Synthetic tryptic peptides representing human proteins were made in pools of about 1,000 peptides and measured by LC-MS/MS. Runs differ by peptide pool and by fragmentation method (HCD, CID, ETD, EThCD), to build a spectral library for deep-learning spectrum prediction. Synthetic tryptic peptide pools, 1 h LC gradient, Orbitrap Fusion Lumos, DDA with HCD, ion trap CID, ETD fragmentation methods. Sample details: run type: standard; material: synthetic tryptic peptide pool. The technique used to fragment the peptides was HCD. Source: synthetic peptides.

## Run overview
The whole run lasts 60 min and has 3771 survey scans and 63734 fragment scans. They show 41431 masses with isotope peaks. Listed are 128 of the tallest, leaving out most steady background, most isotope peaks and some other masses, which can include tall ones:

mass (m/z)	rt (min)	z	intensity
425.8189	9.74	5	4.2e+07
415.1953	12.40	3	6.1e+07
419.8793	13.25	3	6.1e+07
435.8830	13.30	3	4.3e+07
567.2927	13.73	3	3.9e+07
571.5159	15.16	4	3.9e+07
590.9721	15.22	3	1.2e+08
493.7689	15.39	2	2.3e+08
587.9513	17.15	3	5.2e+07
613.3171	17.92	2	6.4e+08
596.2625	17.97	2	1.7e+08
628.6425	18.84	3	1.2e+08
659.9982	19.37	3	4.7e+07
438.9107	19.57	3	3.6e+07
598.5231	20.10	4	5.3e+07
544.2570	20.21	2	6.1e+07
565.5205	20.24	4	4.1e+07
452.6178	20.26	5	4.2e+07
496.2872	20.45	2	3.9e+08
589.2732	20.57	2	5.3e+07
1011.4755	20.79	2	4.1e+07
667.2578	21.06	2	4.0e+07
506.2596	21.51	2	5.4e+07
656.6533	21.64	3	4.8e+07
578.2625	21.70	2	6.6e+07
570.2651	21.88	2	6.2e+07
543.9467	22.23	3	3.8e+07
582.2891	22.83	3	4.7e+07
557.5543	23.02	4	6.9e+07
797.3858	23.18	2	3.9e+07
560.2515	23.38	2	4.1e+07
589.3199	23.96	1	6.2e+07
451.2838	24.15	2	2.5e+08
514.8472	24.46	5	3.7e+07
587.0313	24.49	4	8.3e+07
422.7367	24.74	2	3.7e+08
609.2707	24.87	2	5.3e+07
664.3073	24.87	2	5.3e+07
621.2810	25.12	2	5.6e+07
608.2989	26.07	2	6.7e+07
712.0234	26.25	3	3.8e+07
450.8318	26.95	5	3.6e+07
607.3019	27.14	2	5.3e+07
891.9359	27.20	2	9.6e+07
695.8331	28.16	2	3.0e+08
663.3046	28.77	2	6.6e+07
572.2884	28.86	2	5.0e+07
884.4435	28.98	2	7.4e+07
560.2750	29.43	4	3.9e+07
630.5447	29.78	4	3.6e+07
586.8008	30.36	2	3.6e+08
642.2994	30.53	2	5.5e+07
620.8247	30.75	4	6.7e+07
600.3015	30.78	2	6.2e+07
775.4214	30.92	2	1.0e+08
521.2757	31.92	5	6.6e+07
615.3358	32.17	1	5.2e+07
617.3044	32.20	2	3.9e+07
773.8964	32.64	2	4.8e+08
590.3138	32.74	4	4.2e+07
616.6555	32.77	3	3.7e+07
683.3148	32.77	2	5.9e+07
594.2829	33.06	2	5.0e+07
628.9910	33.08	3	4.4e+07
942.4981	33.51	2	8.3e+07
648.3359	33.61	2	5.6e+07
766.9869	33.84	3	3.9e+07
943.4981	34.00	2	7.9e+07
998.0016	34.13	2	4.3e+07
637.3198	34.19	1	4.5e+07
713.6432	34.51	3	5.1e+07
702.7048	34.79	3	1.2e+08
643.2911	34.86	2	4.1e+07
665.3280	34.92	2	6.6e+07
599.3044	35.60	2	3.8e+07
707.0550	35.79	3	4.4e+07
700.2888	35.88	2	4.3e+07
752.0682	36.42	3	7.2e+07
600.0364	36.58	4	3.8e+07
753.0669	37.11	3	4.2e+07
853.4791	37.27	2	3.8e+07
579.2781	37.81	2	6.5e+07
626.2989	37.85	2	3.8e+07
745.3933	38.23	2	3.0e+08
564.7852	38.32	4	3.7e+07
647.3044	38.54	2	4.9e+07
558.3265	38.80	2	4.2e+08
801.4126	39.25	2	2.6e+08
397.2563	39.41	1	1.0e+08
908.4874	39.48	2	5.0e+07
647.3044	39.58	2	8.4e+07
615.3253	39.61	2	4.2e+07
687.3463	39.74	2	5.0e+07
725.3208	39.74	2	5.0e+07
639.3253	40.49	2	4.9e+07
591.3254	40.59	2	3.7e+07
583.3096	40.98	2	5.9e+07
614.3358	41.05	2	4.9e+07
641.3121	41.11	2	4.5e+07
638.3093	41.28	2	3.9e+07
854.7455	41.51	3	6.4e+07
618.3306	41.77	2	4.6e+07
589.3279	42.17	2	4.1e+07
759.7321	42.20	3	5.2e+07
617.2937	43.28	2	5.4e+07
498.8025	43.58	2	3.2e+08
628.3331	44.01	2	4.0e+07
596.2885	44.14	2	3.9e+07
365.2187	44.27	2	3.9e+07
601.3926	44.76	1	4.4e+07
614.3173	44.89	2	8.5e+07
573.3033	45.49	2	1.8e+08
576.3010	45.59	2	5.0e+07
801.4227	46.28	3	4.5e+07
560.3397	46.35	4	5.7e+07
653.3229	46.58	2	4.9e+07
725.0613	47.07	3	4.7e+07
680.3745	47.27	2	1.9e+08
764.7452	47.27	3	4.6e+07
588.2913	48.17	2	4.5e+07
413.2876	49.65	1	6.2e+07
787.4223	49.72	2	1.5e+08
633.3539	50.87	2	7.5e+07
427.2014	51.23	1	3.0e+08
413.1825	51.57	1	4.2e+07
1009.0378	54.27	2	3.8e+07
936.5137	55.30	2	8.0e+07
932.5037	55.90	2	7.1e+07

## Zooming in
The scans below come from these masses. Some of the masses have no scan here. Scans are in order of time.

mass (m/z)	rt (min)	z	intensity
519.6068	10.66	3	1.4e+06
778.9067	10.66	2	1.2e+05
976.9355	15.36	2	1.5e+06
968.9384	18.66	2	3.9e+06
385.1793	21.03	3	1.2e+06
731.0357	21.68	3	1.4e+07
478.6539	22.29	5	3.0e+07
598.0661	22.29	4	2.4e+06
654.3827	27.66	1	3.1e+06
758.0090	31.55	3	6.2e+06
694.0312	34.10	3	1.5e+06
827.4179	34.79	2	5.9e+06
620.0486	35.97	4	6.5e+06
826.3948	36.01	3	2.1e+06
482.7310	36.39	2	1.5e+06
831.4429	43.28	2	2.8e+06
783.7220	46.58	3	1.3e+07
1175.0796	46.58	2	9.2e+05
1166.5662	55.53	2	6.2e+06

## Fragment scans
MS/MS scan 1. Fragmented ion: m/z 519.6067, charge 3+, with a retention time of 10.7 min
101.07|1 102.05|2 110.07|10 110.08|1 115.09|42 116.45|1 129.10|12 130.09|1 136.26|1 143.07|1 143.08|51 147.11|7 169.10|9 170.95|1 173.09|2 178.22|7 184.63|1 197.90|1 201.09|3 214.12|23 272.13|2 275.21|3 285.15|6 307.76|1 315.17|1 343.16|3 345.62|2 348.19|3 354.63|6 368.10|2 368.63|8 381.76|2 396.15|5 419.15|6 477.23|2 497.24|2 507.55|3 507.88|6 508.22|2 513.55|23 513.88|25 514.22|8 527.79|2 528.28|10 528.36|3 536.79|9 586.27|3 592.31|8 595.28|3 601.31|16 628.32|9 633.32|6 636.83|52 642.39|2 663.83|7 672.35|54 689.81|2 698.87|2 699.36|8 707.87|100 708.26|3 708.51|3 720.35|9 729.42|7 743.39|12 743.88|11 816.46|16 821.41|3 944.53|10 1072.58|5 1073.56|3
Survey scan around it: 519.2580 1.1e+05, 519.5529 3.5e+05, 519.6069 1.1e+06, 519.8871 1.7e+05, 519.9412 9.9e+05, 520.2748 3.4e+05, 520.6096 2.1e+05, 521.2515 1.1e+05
Candidate sequences:
1. AAAAAEQQSSNGPVKK, 0.99
Identified fragments:
y1+ 147.11
y2+ 275.21
y5+ 528.36
y6+ 642.39
y7+ 729.42
y8+ 816.46
y9+ 944.53
y10+ 1072.58
y10++ 536.79
y11++ 601.31
y12++ 636.83
y13++ 672.35
y14++ 707.87
y15++ 743.39
b2+ 143.08
b3+ 214.12
b4+ 285.15
y1-H2O+ 129.10
y1-NH3+ 130.09
y10-H2O++ 527.79
y10-NH3++ 528.28
y11-H2O++ 592.31
y12-NH3++ 628.32
y13-NH3++ 663.83
y14-H2O++ 698.87
y14-NH3++ 699.36
b7-H2O+ 595.28
a2+ 115.09
AE-CO internal 173.09
AE internal 201.09
AAE internal 272.13
AAAE internal 343.16
imm(Q) 101.07
imm(E) 102.05
y15++ isotope 743.88
y10+ isotope 1073.56

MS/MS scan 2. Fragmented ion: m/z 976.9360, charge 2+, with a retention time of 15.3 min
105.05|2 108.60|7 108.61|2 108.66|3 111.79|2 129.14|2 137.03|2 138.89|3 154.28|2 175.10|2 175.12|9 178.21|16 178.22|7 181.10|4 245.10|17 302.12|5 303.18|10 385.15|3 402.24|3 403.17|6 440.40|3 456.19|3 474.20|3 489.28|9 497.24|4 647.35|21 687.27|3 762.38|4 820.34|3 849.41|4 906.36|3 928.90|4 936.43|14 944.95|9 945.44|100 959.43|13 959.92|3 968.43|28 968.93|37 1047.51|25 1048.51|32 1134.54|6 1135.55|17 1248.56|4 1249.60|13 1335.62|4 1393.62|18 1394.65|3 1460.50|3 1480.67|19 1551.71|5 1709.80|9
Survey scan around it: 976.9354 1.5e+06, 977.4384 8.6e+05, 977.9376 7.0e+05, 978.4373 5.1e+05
Candidate sequences:
1. PM[+15.9949]GTASGSNSPTSDSASVQR, 0.99
Identified fragments:
y1+ 175.12
y2+ 303.18
y3+ 402.24
y4+ 489.28
y6+ 647.35
y7+ 762.38
y8+ 849.41
y10+ 1047.51
y11+ 1134.54
y13+ 1335.62
b2+ 245.10
b3+ 302.12
b4+ 403.17
b5+ 474.20
b10+ 906.36
b2-CH4SO+ 181.10
b4-H2O+ 385.15
b5-H2O+ 456.19
b6-CH4SO+ 497.24
b8-H2O+ 687.27
precursor-CH4SO++ 944.95
precursor-NH3++ 968.43
precursor-NH3++ isotope 968.93

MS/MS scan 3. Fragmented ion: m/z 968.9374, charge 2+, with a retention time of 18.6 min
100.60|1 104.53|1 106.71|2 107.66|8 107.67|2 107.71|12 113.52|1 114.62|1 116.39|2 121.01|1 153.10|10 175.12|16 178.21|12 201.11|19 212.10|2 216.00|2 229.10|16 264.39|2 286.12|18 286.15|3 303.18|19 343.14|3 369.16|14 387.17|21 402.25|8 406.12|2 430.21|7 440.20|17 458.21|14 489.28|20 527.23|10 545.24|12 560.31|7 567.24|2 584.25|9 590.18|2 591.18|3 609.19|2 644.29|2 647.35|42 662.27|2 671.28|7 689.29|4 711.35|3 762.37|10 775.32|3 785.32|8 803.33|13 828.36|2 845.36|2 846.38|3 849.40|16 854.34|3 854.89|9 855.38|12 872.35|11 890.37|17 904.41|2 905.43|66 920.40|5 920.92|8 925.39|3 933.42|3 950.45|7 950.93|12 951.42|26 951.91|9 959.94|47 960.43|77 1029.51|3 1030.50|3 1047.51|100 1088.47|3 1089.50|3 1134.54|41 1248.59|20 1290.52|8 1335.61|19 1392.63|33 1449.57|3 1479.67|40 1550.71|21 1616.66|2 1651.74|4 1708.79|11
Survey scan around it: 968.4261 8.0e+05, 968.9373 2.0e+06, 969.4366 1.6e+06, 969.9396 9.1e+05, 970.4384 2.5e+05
Relative to scan 2, the neutral mass is about 16.00 Da lighter. The peaks in common include that scan's y3+, y4+, y6+, y7+, y8+, y10+, y11+ and y13+. Shifted by that mass: scan 2's b2+ to 229.10, b3+ to 286.12, b4+ to 387.17, b5+ to 458.21, b10+ to 890.37.
Candidate sequences:
1. PMGTASGSNSPTSDSASVQR, 0.99
Identified fragments:
y1+ 175.12
y2+ 303.18
y3+ 402.25
y4+ 489.28
y5+ 560.31
y6+ 647.35
y7+ 762.37
y8+ 849.40
y9+ 950.45
y10+ 1047.51
y11+ 1134.54
y12+ 1248.59
y13+ 1335.61
y14+ 1392.63
y15+ 1479.67
y16+ 1550.71
y17+ 1651.74
y18+ 1708.79
y18++ 854.89
y19++ 920.40
b2+ 229.10
b3+ 286.12
b4+ 387.17
b5+ 458.21
b6+ 545.24
b8+ 689.29
b9+ 803.33
b10+ 890.37
b12+ 1088.47
b14+ 1290.52
y2-NH3+ 286.15
y9-NH3+ 933.42
y18-NH3++ 846.38
b4-H2O+ 369.16
b5-H2O+ 440.20
b6-H2O+ 527.23
b7-H2O+ 584.25
b8-H2O+ 671.28
b9-H2O+ 785.32
b10-H2O+ 872.35
a2+ 201.11
a5+ 430.21
precursor-H2O++ 959.94
precursor-NH3++ 960.43
y18++ isotope 855.38
y19++ isotope 920.92

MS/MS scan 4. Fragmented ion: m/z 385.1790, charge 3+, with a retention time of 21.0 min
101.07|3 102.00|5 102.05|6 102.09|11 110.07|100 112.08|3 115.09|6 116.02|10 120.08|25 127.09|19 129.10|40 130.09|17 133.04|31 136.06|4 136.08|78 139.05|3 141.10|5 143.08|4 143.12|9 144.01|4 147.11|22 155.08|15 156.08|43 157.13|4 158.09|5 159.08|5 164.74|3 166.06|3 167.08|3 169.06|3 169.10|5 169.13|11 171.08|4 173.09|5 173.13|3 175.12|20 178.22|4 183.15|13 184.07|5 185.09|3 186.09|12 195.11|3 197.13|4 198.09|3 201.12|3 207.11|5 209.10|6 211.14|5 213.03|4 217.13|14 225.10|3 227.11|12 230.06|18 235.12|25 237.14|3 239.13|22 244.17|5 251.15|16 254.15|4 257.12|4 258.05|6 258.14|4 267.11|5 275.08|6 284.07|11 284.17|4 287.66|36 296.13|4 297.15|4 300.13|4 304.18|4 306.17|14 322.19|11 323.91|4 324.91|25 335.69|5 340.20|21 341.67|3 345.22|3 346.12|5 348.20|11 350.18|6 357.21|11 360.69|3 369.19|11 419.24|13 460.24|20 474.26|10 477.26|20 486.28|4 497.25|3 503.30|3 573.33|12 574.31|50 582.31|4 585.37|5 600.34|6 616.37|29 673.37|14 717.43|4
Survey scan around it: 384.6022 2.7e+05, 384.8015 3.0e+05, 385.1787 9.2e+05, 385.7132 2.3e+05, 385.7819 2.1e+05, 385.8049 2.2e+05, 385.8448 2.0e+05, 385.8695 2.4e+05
Candidate sequences:
1. C[+57.0215]NAAYPHLAH, 0.99
Identified fragments:
y1+ 156.08
y2+ 227.11
y3+ 340.20
y4+ 477.26
y4++ 239.13
y5+ 574.31
y5++ 287.66
y6++ 369.19
y9++ 497.25
b2+ 275.08
b3+ 346.12
y2-H2O+ 209.10
y3-H2O+ 322.19
b2-NH3+ 258.05
a1+ 133.04
NAA internal 257.12
PHL internal 348.20
PHLA internal 419.24
imm(H) 110.07
imm(Y) 136.08

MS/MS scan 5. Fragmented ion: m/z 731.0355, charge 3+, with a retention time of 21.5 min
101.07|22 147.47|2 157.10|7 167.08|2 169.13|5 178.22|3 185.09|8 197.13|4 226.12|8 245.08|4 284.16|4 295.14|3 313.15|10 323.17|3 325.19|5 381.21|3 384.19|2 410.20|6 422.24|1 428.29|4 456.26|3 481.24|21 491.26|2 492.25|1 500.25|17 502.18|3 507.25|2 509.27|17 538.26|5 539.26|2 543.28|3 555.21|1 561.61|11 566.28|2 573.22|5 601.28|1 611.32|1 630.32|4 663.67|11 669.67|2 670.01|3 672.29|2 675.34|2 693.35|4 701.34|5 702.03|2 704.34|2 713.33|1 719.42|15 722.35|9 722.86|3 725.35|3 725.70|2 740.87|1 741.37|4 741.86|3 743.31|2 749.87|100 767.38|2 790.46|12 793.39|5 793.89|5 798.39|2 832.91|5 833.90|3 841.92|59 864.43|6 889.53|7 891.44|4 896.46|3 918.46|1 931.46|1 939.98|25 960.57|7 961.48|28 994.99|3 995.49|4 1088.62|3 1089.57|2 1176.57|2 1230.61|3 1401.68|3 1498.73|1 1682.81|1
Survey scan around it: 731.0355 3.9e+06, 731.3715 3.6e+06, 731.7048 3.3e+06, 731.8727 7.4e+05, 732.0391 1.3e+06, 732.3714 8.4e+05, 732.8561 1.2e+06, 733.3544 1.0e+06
Candidate sequences:
1. SPQPVPSPRPQSQPPHSSPSP, 0.90
Identified fragments:
y13+ 1401.68
y13++ 701.34
y14+ 1498.73
y14++ 749.87
y15++ 793.39
y16+ 1682.81
y16++ 841.92
y17++ 891.44
y18++ 939.98
y19+++ 669.67
y20+++ 702.03
b2+ 185.09
b3+ 313.15
b4+ 410.20
b5+ 509.27
b7+ 693.35
b19++ 994.99
y14-H2O++ 740.87
y16-H2O++ 832.91
y18-NH3++ 931.46
y19-NH3++ 995.49
b2-H2O+ 167.08
b3-H2O+ 295.14
b5-H2O+ 491.26
b5-NH3+ 492.25
b7-H2O+ 675.34
a2+ 157.10
precursor-NH3+++ 725.35
PV-CO internal 169.13
PV internal 197.13
PQ internal 226.12
VPS internal 284.16
PQP internal 323.17
QPV internal 325.19
PVPS internal 381.21
PQPV internal 422.24
PQSQP internal 538.26
imm(Q) 101.07
PQSQP internal isotope 539.26
y19+++ isotope 670.01
y15++ isotope 793.89

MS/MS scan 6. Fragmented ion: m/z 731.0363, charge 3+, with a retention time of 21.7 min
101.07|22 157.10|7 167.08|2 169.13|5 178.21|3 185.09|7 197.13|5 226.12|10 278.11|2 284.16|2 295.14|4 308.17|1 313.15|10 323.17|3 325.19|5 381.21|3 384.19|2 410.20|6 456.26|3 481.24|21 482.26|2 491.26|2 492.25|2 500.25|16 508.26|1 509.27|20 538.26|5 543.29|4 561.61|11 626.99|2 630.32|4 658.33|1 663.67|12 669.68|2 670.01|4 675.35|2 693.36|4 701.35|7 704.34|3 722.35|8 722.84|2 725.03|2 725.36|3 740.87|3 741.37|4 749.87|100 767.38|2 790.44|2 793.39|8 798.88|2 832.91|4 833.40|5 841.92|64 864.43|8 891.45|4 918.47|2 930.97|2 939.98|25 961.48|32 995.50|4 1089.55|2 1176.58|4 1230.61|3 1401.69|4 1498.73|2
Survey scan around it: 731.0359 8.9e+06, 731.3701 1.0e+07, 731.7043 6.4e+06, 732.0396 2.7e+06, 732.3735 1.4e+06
Same precursor as scan 5 and at about the same time. The peaks in common include scan 5's y13++, y14+, y14++, y15++, y16++, y17++, y18++ and y19+++.
Candidate sequences:
1. SPQPVPSPRPQSQPPHSSPSP, 0.90
Identified fragments:
y13+ 1401.69
y13++ 701.35
y14+ 1498.73
y14++ 749.87
y15++ 793.39
y16++ 841.92
y17++ 891.45
y18++ 939.98
y18+++ 626.99
y19+++ 669.68
b2+ 185.09
b3+ 313.15
b4+ 410.20
b5+ 509.27
b7+ 693.36
y14-H2O++ 740.87
y14-NH3++ 741.37
y16-H2O++ 832.91
y16-NH3++ 833.40
y18-H2O++ 930.97
y19-NH3++ 995.50
b2-H2O+ 167.08
b3-H2O+ 295.14
b5-H2O+ 491.26
b7-H2O+ 675.35
a2+ 157.10
precursor-H2O+++ 725.03
precursor-NH3+++ 725.36
PV-CO internal 169.13
PV internal 197.13
PQ internal 226.12
VPS internal 284.16
PQP internal 323.17
QPV internal 325.19
PVPS internal 381.21
PQSQP internal 538.26
imm(Q) 101.07
y19+++ isotope 670.01

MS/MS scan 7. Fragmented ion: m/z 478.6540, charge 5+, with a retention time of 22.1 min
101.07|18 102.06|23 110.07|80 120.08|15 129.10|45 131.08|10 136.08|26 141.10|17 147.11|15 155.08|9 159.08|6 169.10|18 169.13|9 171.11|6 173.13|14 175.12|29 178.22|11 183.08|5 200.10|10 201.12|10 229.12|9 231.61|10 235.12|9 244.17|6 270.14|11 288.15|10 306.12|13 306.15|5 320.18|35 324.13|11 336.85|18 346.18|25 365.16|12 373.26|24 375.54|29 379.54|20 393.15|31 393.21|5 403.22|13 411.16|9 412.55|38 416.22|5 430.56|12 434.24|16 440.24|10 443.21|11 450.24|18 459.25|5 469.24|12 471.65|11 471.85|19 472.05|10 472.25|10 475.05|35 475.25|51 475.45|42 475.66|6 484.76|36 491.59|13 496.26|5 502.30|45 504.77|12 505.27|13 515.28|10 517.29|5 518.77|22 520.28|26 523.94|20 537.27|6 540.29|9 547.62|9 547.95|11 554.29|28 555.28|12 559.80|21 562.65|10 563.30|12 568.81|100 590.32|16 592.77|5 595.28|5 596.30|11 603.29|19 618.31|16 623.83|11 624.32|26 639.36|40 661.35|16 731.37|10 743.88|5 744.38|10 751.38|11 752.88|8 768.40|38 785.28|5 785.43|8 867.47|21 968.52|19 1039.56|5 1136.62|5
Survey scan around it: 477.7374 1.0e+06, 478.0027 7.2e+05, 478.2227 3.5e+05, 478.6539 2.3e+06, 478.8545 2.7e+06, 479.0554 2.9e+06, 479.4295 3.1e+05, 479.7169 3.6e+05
Candidate sequences:
1. EGHSPLKAPHAQPATVEHEVVR, 0.99
Identified fragments:
y1+ 175.12
y3+ 373.26
y4+ 502.30
y5+ 639.36
y5++ 320.18
y6+ 768.40
y7+ 867.47
y7++ 434.24
y8+ 968.52
y8++ 484.76
y9+ 1039.56
y9++ 520.28
y10++ 568.81
y10+++ 379.54
y13+++ 491.59
y14+++ 523.94
y15+++ 547.62
y16+++ 590.32
b3+ 324.13
b4+ 411.16
b9++ 459.25
b11++ 563.30
y6-NH3+ 751.38
y10-H2O++ 559.80
y11-H2O++ 623.83
y11-NH3++ 624.32
b3-H2O+ 306.12
b4-H2O+ 393.15
b6-H2O+ 603.29
b9-H2O++ 450.24
b10-H2O++ 518.77
b11-H2O++ 554.29
b12-H2O++ 618.31
b15-H2O++ 752.88
a1+ 102.06
a2+ 159.08
precursor-H2O^5 475.05
precursor-NH3^5 475.25
AP-CO internal 141.10
AP internal 169.10
TV-CO internal 173.13
AQ internal 200.10
TV internal 201.12
VE internal 229.12
PH internal 235.12
PAT internal 270.14
APH internal 306.15
imm(Q) 101.07
imm(H) 110.07
precursor-NH3^5 isotope 475.45
precursor-NH3^5 2nd isotope 475.66
y15+++ isotope 547.95

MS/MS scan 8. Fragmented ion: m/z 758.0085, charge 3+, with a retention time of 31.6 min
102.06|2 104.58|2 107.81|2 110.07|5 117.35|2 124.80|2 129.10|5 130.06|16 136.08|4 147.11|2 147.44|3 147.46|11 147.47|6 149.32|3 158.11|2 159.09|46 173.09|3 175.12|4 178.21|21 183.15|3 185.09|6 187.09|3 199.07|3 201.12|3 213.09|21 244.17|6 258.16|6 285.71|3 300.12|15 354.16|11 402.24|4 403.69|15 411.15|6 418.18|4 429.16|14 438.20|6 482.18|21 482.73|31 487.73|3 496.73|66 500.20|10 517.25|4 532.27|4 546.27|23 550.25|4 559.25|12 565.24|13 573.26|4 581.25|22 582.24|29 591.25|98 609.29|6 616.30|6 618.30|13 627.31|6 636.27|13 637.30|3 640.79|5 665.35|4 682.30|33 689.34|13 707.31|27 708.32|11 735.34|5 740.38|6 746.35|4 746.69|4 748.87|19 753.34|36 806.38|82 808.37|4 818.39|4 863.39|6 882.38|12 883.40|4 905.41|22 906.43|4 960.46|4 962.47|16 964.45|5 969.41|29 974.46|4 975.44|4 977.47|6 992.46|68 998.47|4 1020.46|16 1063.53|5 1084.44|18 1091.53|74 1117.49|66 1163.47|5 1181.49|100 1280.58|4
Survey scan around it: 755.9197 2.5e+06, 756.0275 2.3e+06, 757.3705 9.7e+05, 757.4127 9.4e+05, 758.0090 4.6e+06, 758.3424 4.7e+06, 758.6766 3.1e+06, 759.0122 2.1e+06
Candidate sequences:
1. PSNEHAAVWVPDSEATVC[+57.0215]M[+15.9949]R, 0.99
Identified fragments:
y1+ 175.12
y3+ 482.18
y4+ 581.25
y5+ 682.30
y6+ 753.34
y7+ 882.38
y8+ 969.41
y9+ 1084.44
y10+ 1181.49
y10++ 591.25
y11++ 640.79
b2+ 185.09
b5+ 565.24
b6+ 636.27
b7+ 707.31
b7++ 354.16
b8+ 806.38
b8++ 403.69
b9+ 992.46
b9++ 496.73
b10+ 1091.53
b10++ 546.27
y2-CH4SO+ 258.16
y3-CH4SO+ 418.18
y4-CH4SO+ 517.25
y5-CH4SO+ 618.30
y6-CH4SO+ 689.34
y7-CH4SO+ 818.39
y8-CH4SO+ 905.41
y9-CH4SO+ 1020.46
y10-CH4SO+ 1117.49
y10-H2O+ 1163.47
y10-CH4SO++ 559.25
y10-H2O++ 582.24
b4-NH3+ 411.15
b9-H2O+ 974.46
b9-H2O++ 487.73
a9+ 964.45
a10+ 1063.53
AT internal 173.09
TV internal 201.12
PD internal 213.09
PDS internal 300.12
PDSE internal 429.16
PDSEA internal 500.20
imm(E) 102.06
imm(H) 110.07
imm(W) 159.09
b7+ isotope 708.32

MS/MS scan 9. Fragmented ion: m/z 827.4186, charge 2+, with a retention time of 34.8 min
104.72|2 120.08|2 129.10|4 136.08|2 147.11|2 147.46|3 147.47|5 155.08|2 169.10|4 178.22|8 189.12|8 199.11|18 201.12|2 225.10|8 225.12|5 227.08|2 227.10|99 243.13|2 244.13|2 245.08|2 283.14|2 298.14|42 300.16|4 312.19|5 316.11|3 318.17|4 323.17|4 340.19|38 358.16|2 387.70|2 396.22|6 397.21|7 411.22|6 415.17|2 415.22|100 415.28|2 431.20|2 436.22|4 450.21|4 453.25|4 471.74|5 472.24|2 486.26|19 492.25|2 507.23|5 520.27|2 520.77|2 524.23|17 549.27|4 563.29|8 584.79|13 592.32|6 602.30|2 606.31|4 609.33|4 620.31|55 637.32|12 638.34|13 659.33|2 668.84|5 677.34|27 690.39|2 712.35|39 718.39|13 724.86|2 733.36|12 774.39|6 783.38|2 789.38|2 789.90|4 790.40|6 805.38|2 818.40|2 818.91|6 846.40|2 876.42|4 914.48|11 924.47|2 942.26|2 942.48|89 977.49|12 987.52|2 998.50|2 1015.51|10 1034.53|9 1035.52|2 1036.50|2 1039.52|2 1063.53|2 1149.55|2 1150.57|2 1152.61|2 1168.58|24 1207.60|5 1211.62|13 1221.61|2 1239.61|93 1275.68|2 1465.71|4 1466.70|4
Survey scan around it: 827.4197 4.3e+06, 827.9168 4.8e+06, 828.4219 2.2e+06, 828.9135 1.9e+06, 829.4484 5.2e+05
Candidate sequences:
1. SHPQGLGPPAPEAPELG, 0.99
Identified fragments:
y2+ 189.12
y3+ 318.17
y4+ 415.22
y5+ 486.26
y7+ 712.35
y8+ 783.38
y10+ 977.49
y11+ 1034.53
b2+ 225.10
b4+ 450.21
b5+ 507.23
b6+ 620.31
b7+ 677.34
b8+ 774.39
b8++ 387.70
b9++ 436.22
b10+ 942.48
b10++ 471.74
b11+ 1039.52
b11++ 520.27
b12+ 1168.58
b12++ 584.79
b13+ 1239.61
b14++ 668.84
b15+ 1465.71
b15++ 733.36
b16++ 789.90
y3-H2O+ 300.16
y4-H2O+ 397.21
b6-H2O+ 602.30
b7-H2O+ 659.33
b10-H2O+ 924.47
b12-H2O+ 1150.57
b13-H2O+ 1221.61
a6+ 592.32
a10+ 914.48
a13+ 1211.62
precursor-H2O++ 818.40
precursor-NH3++ 818.91
GP internal 155.08
PA internal 169.10
PE-CO internal 199.11
EL-H2O internal 225.12
PE internal 227.10
EL internal 243.13
PQG internal 283.14
APE internal 298.14
GPPA internal 323.17
PEL internal 340.19
PQGL internal 396.22
APEL internal 411.22
PQGLG internal 453.25
PPAPE internal 492.25
PEAPE internal 524.23
PPAPEA internal 563.29
PEAPEL internal 637.32
b10++ isotope 472.24
b11++ isotope 520.77
b16++ isotope 790.40
y11+ isotope 1035.52
y11+ 2nd isotope 1036.50
b15+ isotope 1466.70

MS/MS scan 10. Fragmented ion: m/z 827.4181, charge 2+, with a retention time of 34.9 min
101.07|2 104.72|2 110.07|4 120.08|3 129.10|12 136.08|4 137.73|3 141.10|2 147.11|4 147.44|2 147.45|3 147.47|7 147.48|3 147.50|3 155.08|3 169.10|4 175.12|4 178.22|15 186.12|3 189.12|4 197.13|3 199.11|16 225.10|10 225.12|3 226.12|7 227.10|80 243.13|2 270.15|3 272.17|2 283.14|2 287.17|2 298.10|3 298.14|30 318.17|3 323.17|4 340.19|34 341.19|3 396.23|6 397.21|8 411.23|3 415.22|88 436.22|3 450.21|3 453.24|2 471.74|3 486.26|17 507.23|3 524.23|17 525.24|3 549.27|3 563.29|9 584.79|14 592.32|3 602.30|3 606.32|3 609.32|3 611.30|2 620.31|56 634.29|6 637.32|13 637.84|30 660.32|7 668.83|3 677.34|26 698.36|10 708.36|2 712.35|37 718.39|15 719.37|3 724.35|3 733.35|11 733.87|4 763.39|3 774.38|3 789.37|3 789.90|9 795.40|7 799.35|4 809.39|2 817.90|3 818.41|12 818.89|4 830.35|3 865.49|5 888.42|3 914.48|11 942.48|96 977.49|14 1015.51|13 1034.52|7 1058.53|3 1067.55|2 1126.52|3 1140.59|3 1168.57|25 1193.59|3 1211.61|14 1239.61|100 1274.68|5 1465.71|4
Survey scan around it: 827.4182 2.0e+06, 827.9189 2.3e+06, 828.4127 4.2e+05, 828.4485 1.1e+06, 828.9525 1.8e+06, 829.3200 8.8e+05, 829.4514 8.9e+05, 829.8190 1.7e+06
The same precursor as scan 9 and at about the same time. The peaks in common include that scan's b16++, y2+, y3+, y4+, y5+, y7+, y10+ and y11+.
Candidate sequences:
1. SHPQGLGPPAPEAPELG, 0.99
Identified fragments:
y2+ 189.12
y3+ 318.17
y4+ 415.22
y5+ 486.26
y7+ 712.35
y10+ 977.49
y11+ 1034.52
b2+ 225.10
b4+ 450.21
b5+ 507.23
b6+ 620.31
b7+ 677.34
b8+ 774.38
b9++ 436.22
b10+ 942.48
b10++ 471.74
b12+ 1168.57
b12++ 584.79
b13+ 1239.61
b14++ 668.83
b15+ 1465.71
b15++ 733.35
b16++ 789.90
y4-H2O+ 397.21
b6-H2O+ 602.30
b7-NH3+ 660.32
b13-H2O++ 611.30
b15-H2O++ 724.35
a6+ 592.32
a10+ 914.48
a13+ 1211.61
precursor-H2O++ 818.41
precursor-NH3++ 818.89
PA-CO internal 141.10
GP internal 155.08
PA internal 169.10
PE-CO internal 199.11
EL-H2O internal 225.12
PQ internal 226.12
PE internal 227.10
EL internal 243.13
PQG internal 283.14
APE internal 298.14
GPPA internal 323.17
PEL internal 340.19
PQGL internal 396.23
APEL internal 411.23
PQGLG internal 453.24
PEAPE internal 524.23
PPAPEA internal 563.29
PEAPEL internal 637.32
imm(Q) 101.07
imm(H) 110.07
PEL internal isotope 341.19
PEAPE internal isotope 525.24

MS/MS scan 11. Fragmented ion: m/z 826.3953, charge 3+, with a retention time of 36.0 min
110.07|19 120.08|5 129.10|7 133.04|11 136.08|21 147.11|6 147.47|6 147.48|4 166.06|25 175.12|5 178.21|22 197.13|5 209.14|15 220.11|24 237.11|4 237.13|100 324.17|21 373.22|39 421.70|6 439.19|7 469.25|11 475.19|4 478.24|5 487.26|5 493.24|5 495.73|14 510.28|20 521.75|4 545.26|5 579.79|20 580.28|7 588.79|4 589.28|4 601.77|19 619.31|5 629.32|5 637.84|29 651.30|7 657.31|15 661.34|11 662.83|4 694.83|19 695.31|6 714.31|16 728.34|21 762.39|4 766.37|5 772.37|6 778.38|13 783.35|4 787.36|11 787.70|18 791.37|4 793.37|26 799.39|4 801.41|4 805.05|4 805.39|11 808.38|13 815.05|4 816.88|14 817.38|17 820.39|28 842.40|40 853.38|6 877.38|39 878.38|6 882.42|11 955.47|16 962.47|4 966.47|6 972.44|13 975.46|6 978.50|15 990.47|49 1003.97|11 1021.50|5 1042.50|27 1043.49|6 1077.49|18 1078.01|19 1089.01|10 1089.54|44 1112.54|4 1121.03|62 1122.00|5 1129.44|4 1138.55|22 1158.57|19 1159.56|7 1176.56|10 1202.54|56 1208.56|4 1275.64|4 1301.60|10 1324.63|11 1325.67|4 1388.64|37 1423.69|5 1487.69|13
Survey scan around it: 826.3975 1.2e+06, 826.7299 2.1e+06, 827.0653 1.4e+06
Candidate sequences:
1. VHSFGGEYLVSVC[+57.0215]SINAM[+15.9949]HPTR, 0.99
Identified fragments:
y1+ 175.12
y3+ 373.22
y4+ 510.28
y5+ 657.31
y6+ 728.34
y7+ 842.40
y7++ 421.70
y8+ 955.47
y8++ 478.24
y9+ 1042.50
y9++ 521.75
y10+ 1202.54
y10++ 601.77
y11+ 1301.60
y11++ 651.30
y12+ 1388.64
y12++ 694.83
y13+ 1487.69
y15++ 882.42
y17++ 975.46
y18++ 1003.97
y19++ 1077.49
y20++ 1121.03
y21+++ 793.37
b2+ 237.13
b3+ 324.17
b7+ 714.31
b8+ 877.38
b8++ 439.19
b9+ 990.47
b9++ 495.73
b10+ 1089.54
b10++ 545.26
b11+ 1176.56
b11++ 588.79
b12+ 1275.64
y4-NH3+ 493.24
y9-CH4SO+ 978.50
y10-CH4SO+ 1138.55
y11-CH4SO++ 619.31
y12-CH4SO+ 1324.63
y13-CH4SO+ 1423.69
y17-H2O++ 966.47
y20-CH4SO++ 1089.01
b9-H2O+ 972.44
b11-H2O+ 1158.57
b11-H2O++ 579.79
b12-H2O++ 629.32
a2+ 209.14
a9+ 962.47
precursor-CH4SO+++ 805.05
precursor-H2O+++ 820.39
C[+57.0215]SIN internal 475.19
imm(H) 110.07
imm(F) 120.08
imm(C(cam)) 133.04
imm(Y) 136.08
precursor-CH4SO+++ isotope 805.39
b8+ isotope 878.38
y9+ isotope 1043.49

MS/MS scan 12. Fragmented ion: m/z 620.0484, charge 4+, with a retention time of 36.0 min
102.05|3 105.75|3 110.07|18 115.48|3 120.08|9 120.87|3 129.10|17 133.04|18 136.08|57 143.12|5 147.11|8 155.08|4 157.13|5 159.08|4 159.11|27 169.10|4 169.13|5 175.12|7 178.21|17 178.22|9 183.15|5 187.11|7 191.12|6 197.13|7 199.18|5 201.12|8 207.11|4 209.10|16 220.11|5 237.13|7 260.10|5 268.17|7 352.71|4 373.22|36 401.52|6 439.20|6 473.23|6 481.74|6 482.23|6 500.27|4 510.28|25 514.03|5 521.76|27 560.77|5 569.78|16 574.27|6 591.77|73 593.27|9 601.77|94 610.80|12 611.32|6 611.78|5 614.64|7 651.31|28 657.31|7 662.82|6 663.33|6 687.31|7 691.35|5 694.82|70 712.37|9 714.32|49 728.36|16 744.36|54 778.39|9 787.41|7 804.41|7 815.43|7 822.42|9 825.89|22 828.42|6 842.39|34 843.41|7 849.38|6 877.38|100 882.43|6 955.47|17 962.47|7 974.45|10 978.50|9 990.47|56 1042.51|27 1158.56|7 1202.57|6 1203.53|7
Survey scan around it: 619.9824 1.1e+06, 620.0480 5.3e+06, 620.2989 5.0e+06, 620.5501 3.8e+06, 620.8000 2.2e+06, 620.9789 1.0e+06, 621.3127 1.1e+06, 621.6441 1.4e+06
Same neutral mass as scan 11, in a different charge state and at about the same time. The peaks in common include scan 11's y7+, y8+, y9+, y9++, y10++, y11++, y12++ and y15++.
Candidate sequences:
1. VHSFGGEYLVSVC[+57.0215]SINAM[+15.9949]HPTR, 0.99
Identified fragments:
y1+ 175.12
y3+ 373.22
y4+ 510.28
y5+ 657.31
y6+ 728.36
y7+ 842.39
y8+ 955.47
y9+ 1042.51
y9++ 521.76
y10++ 601.77
y10+++ 401.52
y11++ 651.31
y12++ 694.82
y13++ 744.36
y15++ 882.43
b2+ 237.13
b7+ 714.32
b8+ 877.38
b8++ 439.20
b9+ 990.47
y7-CH4SO+ 778.39
y9-CH4SO+ 978.50
y10-CH4SO++ 569.78
y10-NH3++ 593.27
y12-CH4SO++ 662.82
y13-CH4SO++ 712.37
b11-H2O+ 1158.56
a8+ 849.38
a9+ 962.47
VS-CO internal 159.11
VS-H2O internal 169.10
VS internal 187.11
SI internal 201.12
VC[+57.0215] internal 260.10
imm(E) 102.05
imm(H) 110.07
imm(F) 120.08
imm(C(cam)) 133.04
imm(Y) 136.08
y12-CH4SO++ isotope 663.33

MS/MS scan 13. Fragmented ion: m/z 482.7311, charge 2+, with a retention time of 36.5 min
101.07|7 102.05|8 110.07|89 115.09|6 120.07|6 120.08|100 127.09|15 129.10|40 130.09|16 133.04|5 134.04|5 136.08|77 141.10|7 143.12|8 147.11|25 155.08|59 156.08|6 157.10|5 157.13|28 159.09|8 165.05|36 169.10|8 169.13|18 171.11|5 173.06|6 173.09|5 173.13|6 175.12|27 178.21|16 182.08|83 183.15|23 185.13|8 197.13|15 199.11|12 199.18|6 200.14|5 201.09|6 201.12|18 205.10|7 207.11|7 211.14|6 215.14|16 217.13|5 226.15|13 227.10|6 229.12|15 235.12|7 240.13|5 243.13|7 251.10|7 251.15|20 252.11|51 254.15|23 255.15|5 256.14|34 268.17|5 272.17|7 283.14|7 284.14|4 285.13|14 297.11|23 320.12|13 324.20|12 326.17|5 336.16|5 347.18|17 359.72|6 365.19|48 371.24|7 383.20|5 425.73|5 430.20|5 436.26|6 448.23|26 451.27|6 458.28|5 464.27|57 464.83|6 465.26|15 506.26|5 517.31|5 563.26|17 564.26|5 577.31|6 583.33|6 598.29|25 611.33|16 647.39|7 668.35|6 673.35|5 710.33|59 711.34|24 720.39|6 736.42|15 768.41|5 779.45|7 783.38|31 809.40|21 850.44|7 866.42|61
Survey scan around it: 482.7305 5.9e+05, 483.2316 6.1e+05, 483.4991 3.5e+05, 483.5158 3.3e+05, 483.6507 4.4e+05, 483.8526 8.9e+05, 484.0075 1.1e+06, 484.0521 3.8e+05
Candidate sequences:
1. HNIVFGDY, 0.99
Identified fragments:
y1+ 182.08
y2+ 297.11
b2+ 252.11
b3+ 365.19
b4+ 464.27
b5+ 611.33
b6+ 668.35
b7+ 783.38
b3-H2O+ 347.18
a4+ 436.26
a5+ 583.33
FGD internal 320.12
imm(H) 110.07
imm(F) 120.08
imm(Y) 136.08
b4+ isotope 465.26

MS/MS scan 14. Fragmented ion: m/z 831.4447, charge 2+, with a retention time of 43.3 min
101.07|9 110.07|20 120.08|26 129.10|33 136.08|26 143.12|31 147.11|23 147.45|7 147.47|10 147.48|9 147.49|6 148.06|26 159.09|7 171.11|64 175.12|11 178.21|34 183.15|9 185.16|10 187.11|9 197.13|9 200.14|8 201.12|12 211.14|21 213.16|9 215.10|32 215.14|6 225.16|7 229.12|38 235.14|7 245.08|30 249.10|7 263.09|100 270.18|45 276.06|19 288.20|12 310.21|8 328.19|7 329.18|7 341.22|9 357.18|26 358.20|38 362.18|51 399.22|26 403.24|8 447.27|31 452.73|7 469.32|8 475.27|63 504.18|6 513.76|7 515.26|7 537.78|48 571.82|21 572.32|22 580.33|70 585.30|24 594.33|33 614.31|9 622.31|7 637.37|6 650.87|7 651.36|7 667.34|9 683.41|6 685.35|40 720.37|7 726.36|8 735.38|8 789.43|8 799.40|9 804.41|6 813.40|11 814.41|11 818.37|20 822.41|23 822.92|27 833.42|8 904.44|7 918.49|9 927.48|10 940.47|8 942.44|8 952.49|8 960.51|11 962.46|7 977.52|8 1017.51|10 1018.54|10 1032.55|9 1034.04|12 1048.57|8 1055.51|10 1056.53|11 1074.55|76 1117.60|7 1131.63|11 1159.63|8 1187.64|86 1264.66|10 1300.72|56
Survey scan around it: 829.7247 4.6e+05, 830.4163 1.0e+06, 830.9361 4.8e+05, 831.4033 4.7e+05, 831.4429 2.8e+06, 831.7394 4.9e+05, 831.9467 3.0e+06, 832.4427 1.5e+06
Candidate sequences:
1. AVVESQAFKNILVDE, 0.99
Identified fragments:
y1+ 148.06
y2+ 263.09
y8+ 977.52
y9+ 1048.57
b2+ 171.11
b3+ 270.18
b4+ 399.22
b6+ 614.31
b7+ 685.35
b9+ 960.51
b10+ 1074.55
b10++ 537.78
b11+ 1187.64
b11++ 594.33
b12+ 1300.72
b12++ 650.87
y2-H2O+ 245.08
b7-H2O+ 667.34
b8-H2O+ 814.41
a2+ 143.12
a11+ 1159.63
precursor-NH3++ 822.92
LV-CO internal 185.16
VD-CO internal 187.11
VE-CO internal 201.12
LV internal 213.16
VD internal 215.10
VE internal 229.12
VVE internal 328.19
NIL internal 341.22
KNIL internal 469.32
QAFK internal 475.27
imm(Q) 101.07
imm(F) 120.08

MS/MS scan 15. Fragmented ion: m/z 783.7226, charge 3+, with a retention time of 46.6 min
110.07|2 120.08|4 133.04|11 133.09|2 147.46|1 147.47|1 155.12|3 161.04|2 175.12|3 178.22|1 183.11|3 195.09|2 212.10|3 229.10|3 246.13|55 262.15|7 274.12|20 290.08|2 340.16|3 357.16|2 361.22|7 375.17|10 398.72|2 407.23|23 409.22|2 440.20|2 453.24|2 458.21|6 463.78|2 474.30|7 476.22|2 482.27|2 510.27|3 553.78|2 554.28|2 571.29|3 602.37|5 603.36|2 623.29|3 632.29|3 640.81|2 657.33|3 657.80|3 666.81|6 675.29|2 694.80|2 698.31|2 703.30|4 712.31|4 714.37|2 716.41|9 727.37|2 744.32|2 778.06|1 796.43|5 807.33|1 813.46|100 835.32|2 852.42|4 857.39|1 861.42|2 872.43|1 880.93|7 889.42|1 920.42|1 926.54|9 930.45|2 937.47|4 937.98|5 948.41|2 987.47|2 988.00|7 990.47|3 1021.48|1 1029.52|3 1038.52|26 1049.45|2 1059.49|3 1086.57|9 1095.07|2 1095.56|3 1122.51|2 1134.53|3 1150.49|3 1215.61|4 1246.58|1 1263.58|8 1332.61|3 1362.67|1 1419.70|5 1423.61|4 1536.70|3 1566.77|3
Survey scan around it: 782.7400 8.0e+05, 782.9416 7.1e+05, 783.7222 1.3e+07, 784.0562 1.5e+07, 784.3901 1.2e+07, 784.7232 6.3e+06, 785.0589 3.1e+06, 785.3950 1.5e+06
Candidate sequences:
1. C[+57.0215]LTTIGHFGFEC[+57.0215]LPNQLVSR, 0.99
Identified fragments:
y1+ 175.12
y2+ 262.15
y3+ 361.22
y4+ 474.30
y5+ 602.37
y6+ 716.41
y7+ 813.46
y7++ 407.23
y8+ 926.54
y8++ 463.78
y9+ 1086.57
y10+ 1215.61
y11+ 1362.67
y12+ 1419.70
y13+ 1566.77
y14++ 852.42
y15++ 880.93
y16++ 937.47
y17++ 988.00
y18++ 1038.52
y19++ 1095.07
b2+ 274.12
b3+ 375.17
b4+ 476.22
b8+ 930.45
b9+ 987.47
b10+ 1134.53
b11+ 1263.58
b11++ 632.29
b12+ 1423.61
b12++ 712.31
b13+ 1536.70
y7-NH3+ 796.43
y7-NH3++ 398.72
y18-H2O++ 1029.52
b3-H2O+ 357.16
b4-H2O+ 458.21
b5-H2O+ 571.29
b11-H2O++ 623.29
b12-H2O++ 703.30
a1+ 133.04
a2+ 246.13
GH internal 195.09
PN internal 212.10
EC[+57.0215] internal 290.08
PNQ internal 340.16
TIGH internal 409.22
LPNQ internal 453.24
imm(H) 110.07
imm(F) 120.08
y5+ isotope 603.36
y16++ isotope 937.98
y19++ isotope 1095.56

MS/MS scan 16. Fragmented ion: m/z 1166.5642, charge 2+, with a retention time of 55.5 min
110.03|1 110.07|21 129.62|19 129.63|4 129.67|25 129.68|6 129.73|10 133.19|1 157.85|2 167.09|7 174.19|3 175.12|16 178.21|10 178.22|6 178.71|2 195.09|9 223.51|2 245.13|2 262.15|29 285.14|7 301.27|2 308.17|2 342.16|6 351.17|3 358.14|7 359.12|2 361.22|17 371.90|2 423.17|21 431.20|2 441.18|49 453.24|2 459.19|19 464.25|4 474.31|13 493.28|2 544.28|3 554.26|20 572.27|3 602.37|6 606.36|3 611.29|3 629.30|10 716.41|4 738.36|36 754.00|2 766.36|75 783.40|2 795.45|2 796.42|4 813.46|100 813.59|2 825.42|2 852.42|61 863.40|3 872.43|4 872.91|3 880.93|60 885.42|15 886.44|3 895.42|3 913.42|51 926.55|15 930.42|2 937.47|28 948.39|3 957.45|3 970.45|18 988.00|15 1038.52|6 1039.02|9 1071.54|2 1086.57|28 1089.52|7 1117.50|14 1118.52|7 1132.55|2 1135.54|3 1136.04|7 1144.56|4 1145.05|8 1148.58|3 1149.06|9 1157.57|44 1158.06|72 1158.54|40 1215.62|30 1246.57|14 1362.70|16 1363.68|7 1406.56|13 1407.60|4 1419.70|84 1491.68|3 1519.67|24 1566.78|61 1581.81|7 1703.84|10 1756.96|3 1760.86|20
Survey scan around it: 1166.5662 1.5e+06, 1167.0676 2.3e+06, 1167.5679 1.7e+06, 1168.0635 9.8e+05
Against scan 15, the neutral mass is about 17.03 Da lighter. Shared peaks include that scan's y11+, y12+, y13+, y14++, y15++, y16++, y17++ and y18++. Moved by the same mass: that scan's b3+ to 358.14, b4+ to 459.19, b8+ to 913.42, b9+ to 970.45, b11+ to 1246.57.
Candidate sequences:
1. C[+39.9949]LTTIGHFGFEC[+57.0215]LPNQLVSR, 0.75
Identified fragments:
y1+ 175.12
y2+ 262.15
y3+ 361.22
y4+ 474.31
y5+ 602.37
y6+ 716.41
y7+ 813.46
y8+ 926.55
y9+ 1086.57
y10+ 1215.62
y11+ 1362.70
y12+ 1419.70
y13+ 1566.78
y14+ 1703.84
y14++ 852.42
y15+ 1760.86
y15++ 880.93
y16++ 937.47
y17++ 988.00
y18++ 1038.52
b3+ 358.14
b4+ 459.19
b5+ 572.27
b6+ 629.30
b7+ 766.36
b8+ 913.42
b9+ 970.45
b11+ 1246.57
b13+ 1519.67
y2-NH3+ 245.13
y7-H2O+ 795.45
y7-NH3+ 796.42
y15-NH3++ 872.43
b4-H2O+ 441.18
b5-H2O+ 554.26
b6-H2O+ 611.29
b8-H2O+ 895.42
a4+ 431.20
a5+ 544.28
a7+ 738.36
a8+ 885.42
a13+ 1491.68
precursor-H2O++ 1157.57
precursor-NH3++ 1158.06
GH-CO internal 167.09
GH internal 195.09
HF internal 285.14
IGH internal 308.17
GHF internal 342.16
LPNQ internal 453.24
imm(H) 110.07
y18++ isotope 1039.02
precursor-NH3++ isotope 1158.54

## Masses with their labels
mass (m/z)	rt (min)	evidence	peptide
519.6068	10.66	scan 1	AAAAAEQQSSNGPVKK
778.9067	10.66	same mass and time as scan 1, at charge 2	AAAAAEQQSSNGPVKK
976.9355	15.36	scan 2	PM[+15.9949]GTASGSNSPTSDSASVQR
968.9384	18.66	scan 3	PMGTASGSNSPTSDSASVQR
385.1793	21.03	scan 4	C[+57.0215]NAAYPHLAH
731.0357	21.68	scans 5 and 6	SPQPVPSPRPQSQPPHSSPSP
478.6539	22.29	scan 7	EGHSPLKAPHAQPATVEHEVVR
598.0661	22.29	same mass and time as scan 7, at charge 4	EGHSPLKAPHAQPATVEHEVVR
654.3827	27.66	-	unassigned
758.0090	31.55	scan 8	PSNEHAAVWVPDSEATVC[+57.0215]M[+15.9949]R
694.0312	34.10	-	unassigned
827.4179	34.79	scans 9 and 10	SHPQGLGPPAPEAPELG
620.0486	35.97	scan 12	VHSFGGEYLVSVC[+57.0215]SINAM[+15.9949]HPTR
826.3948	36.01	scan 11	VHSFGGEYLVSVC[+57.0215]SINAM[+15.9949]HPTR
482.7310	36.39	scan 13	HNIVFGDY
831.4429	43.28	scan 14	AVVESQAFKNILVDE
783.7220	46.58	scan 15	C[+57.0215]LTTIGHFGFEC[+57.0215]LPNQLVSR
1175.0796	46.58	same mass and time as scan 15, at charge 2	C[+57.0215]LTTIGHFGFEC[+57.0215]LPNQLVSR
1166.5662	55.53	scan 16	C[+39.9949]LTTIGHFGFEC[+57.0215]LPNQLVSR (uncertain)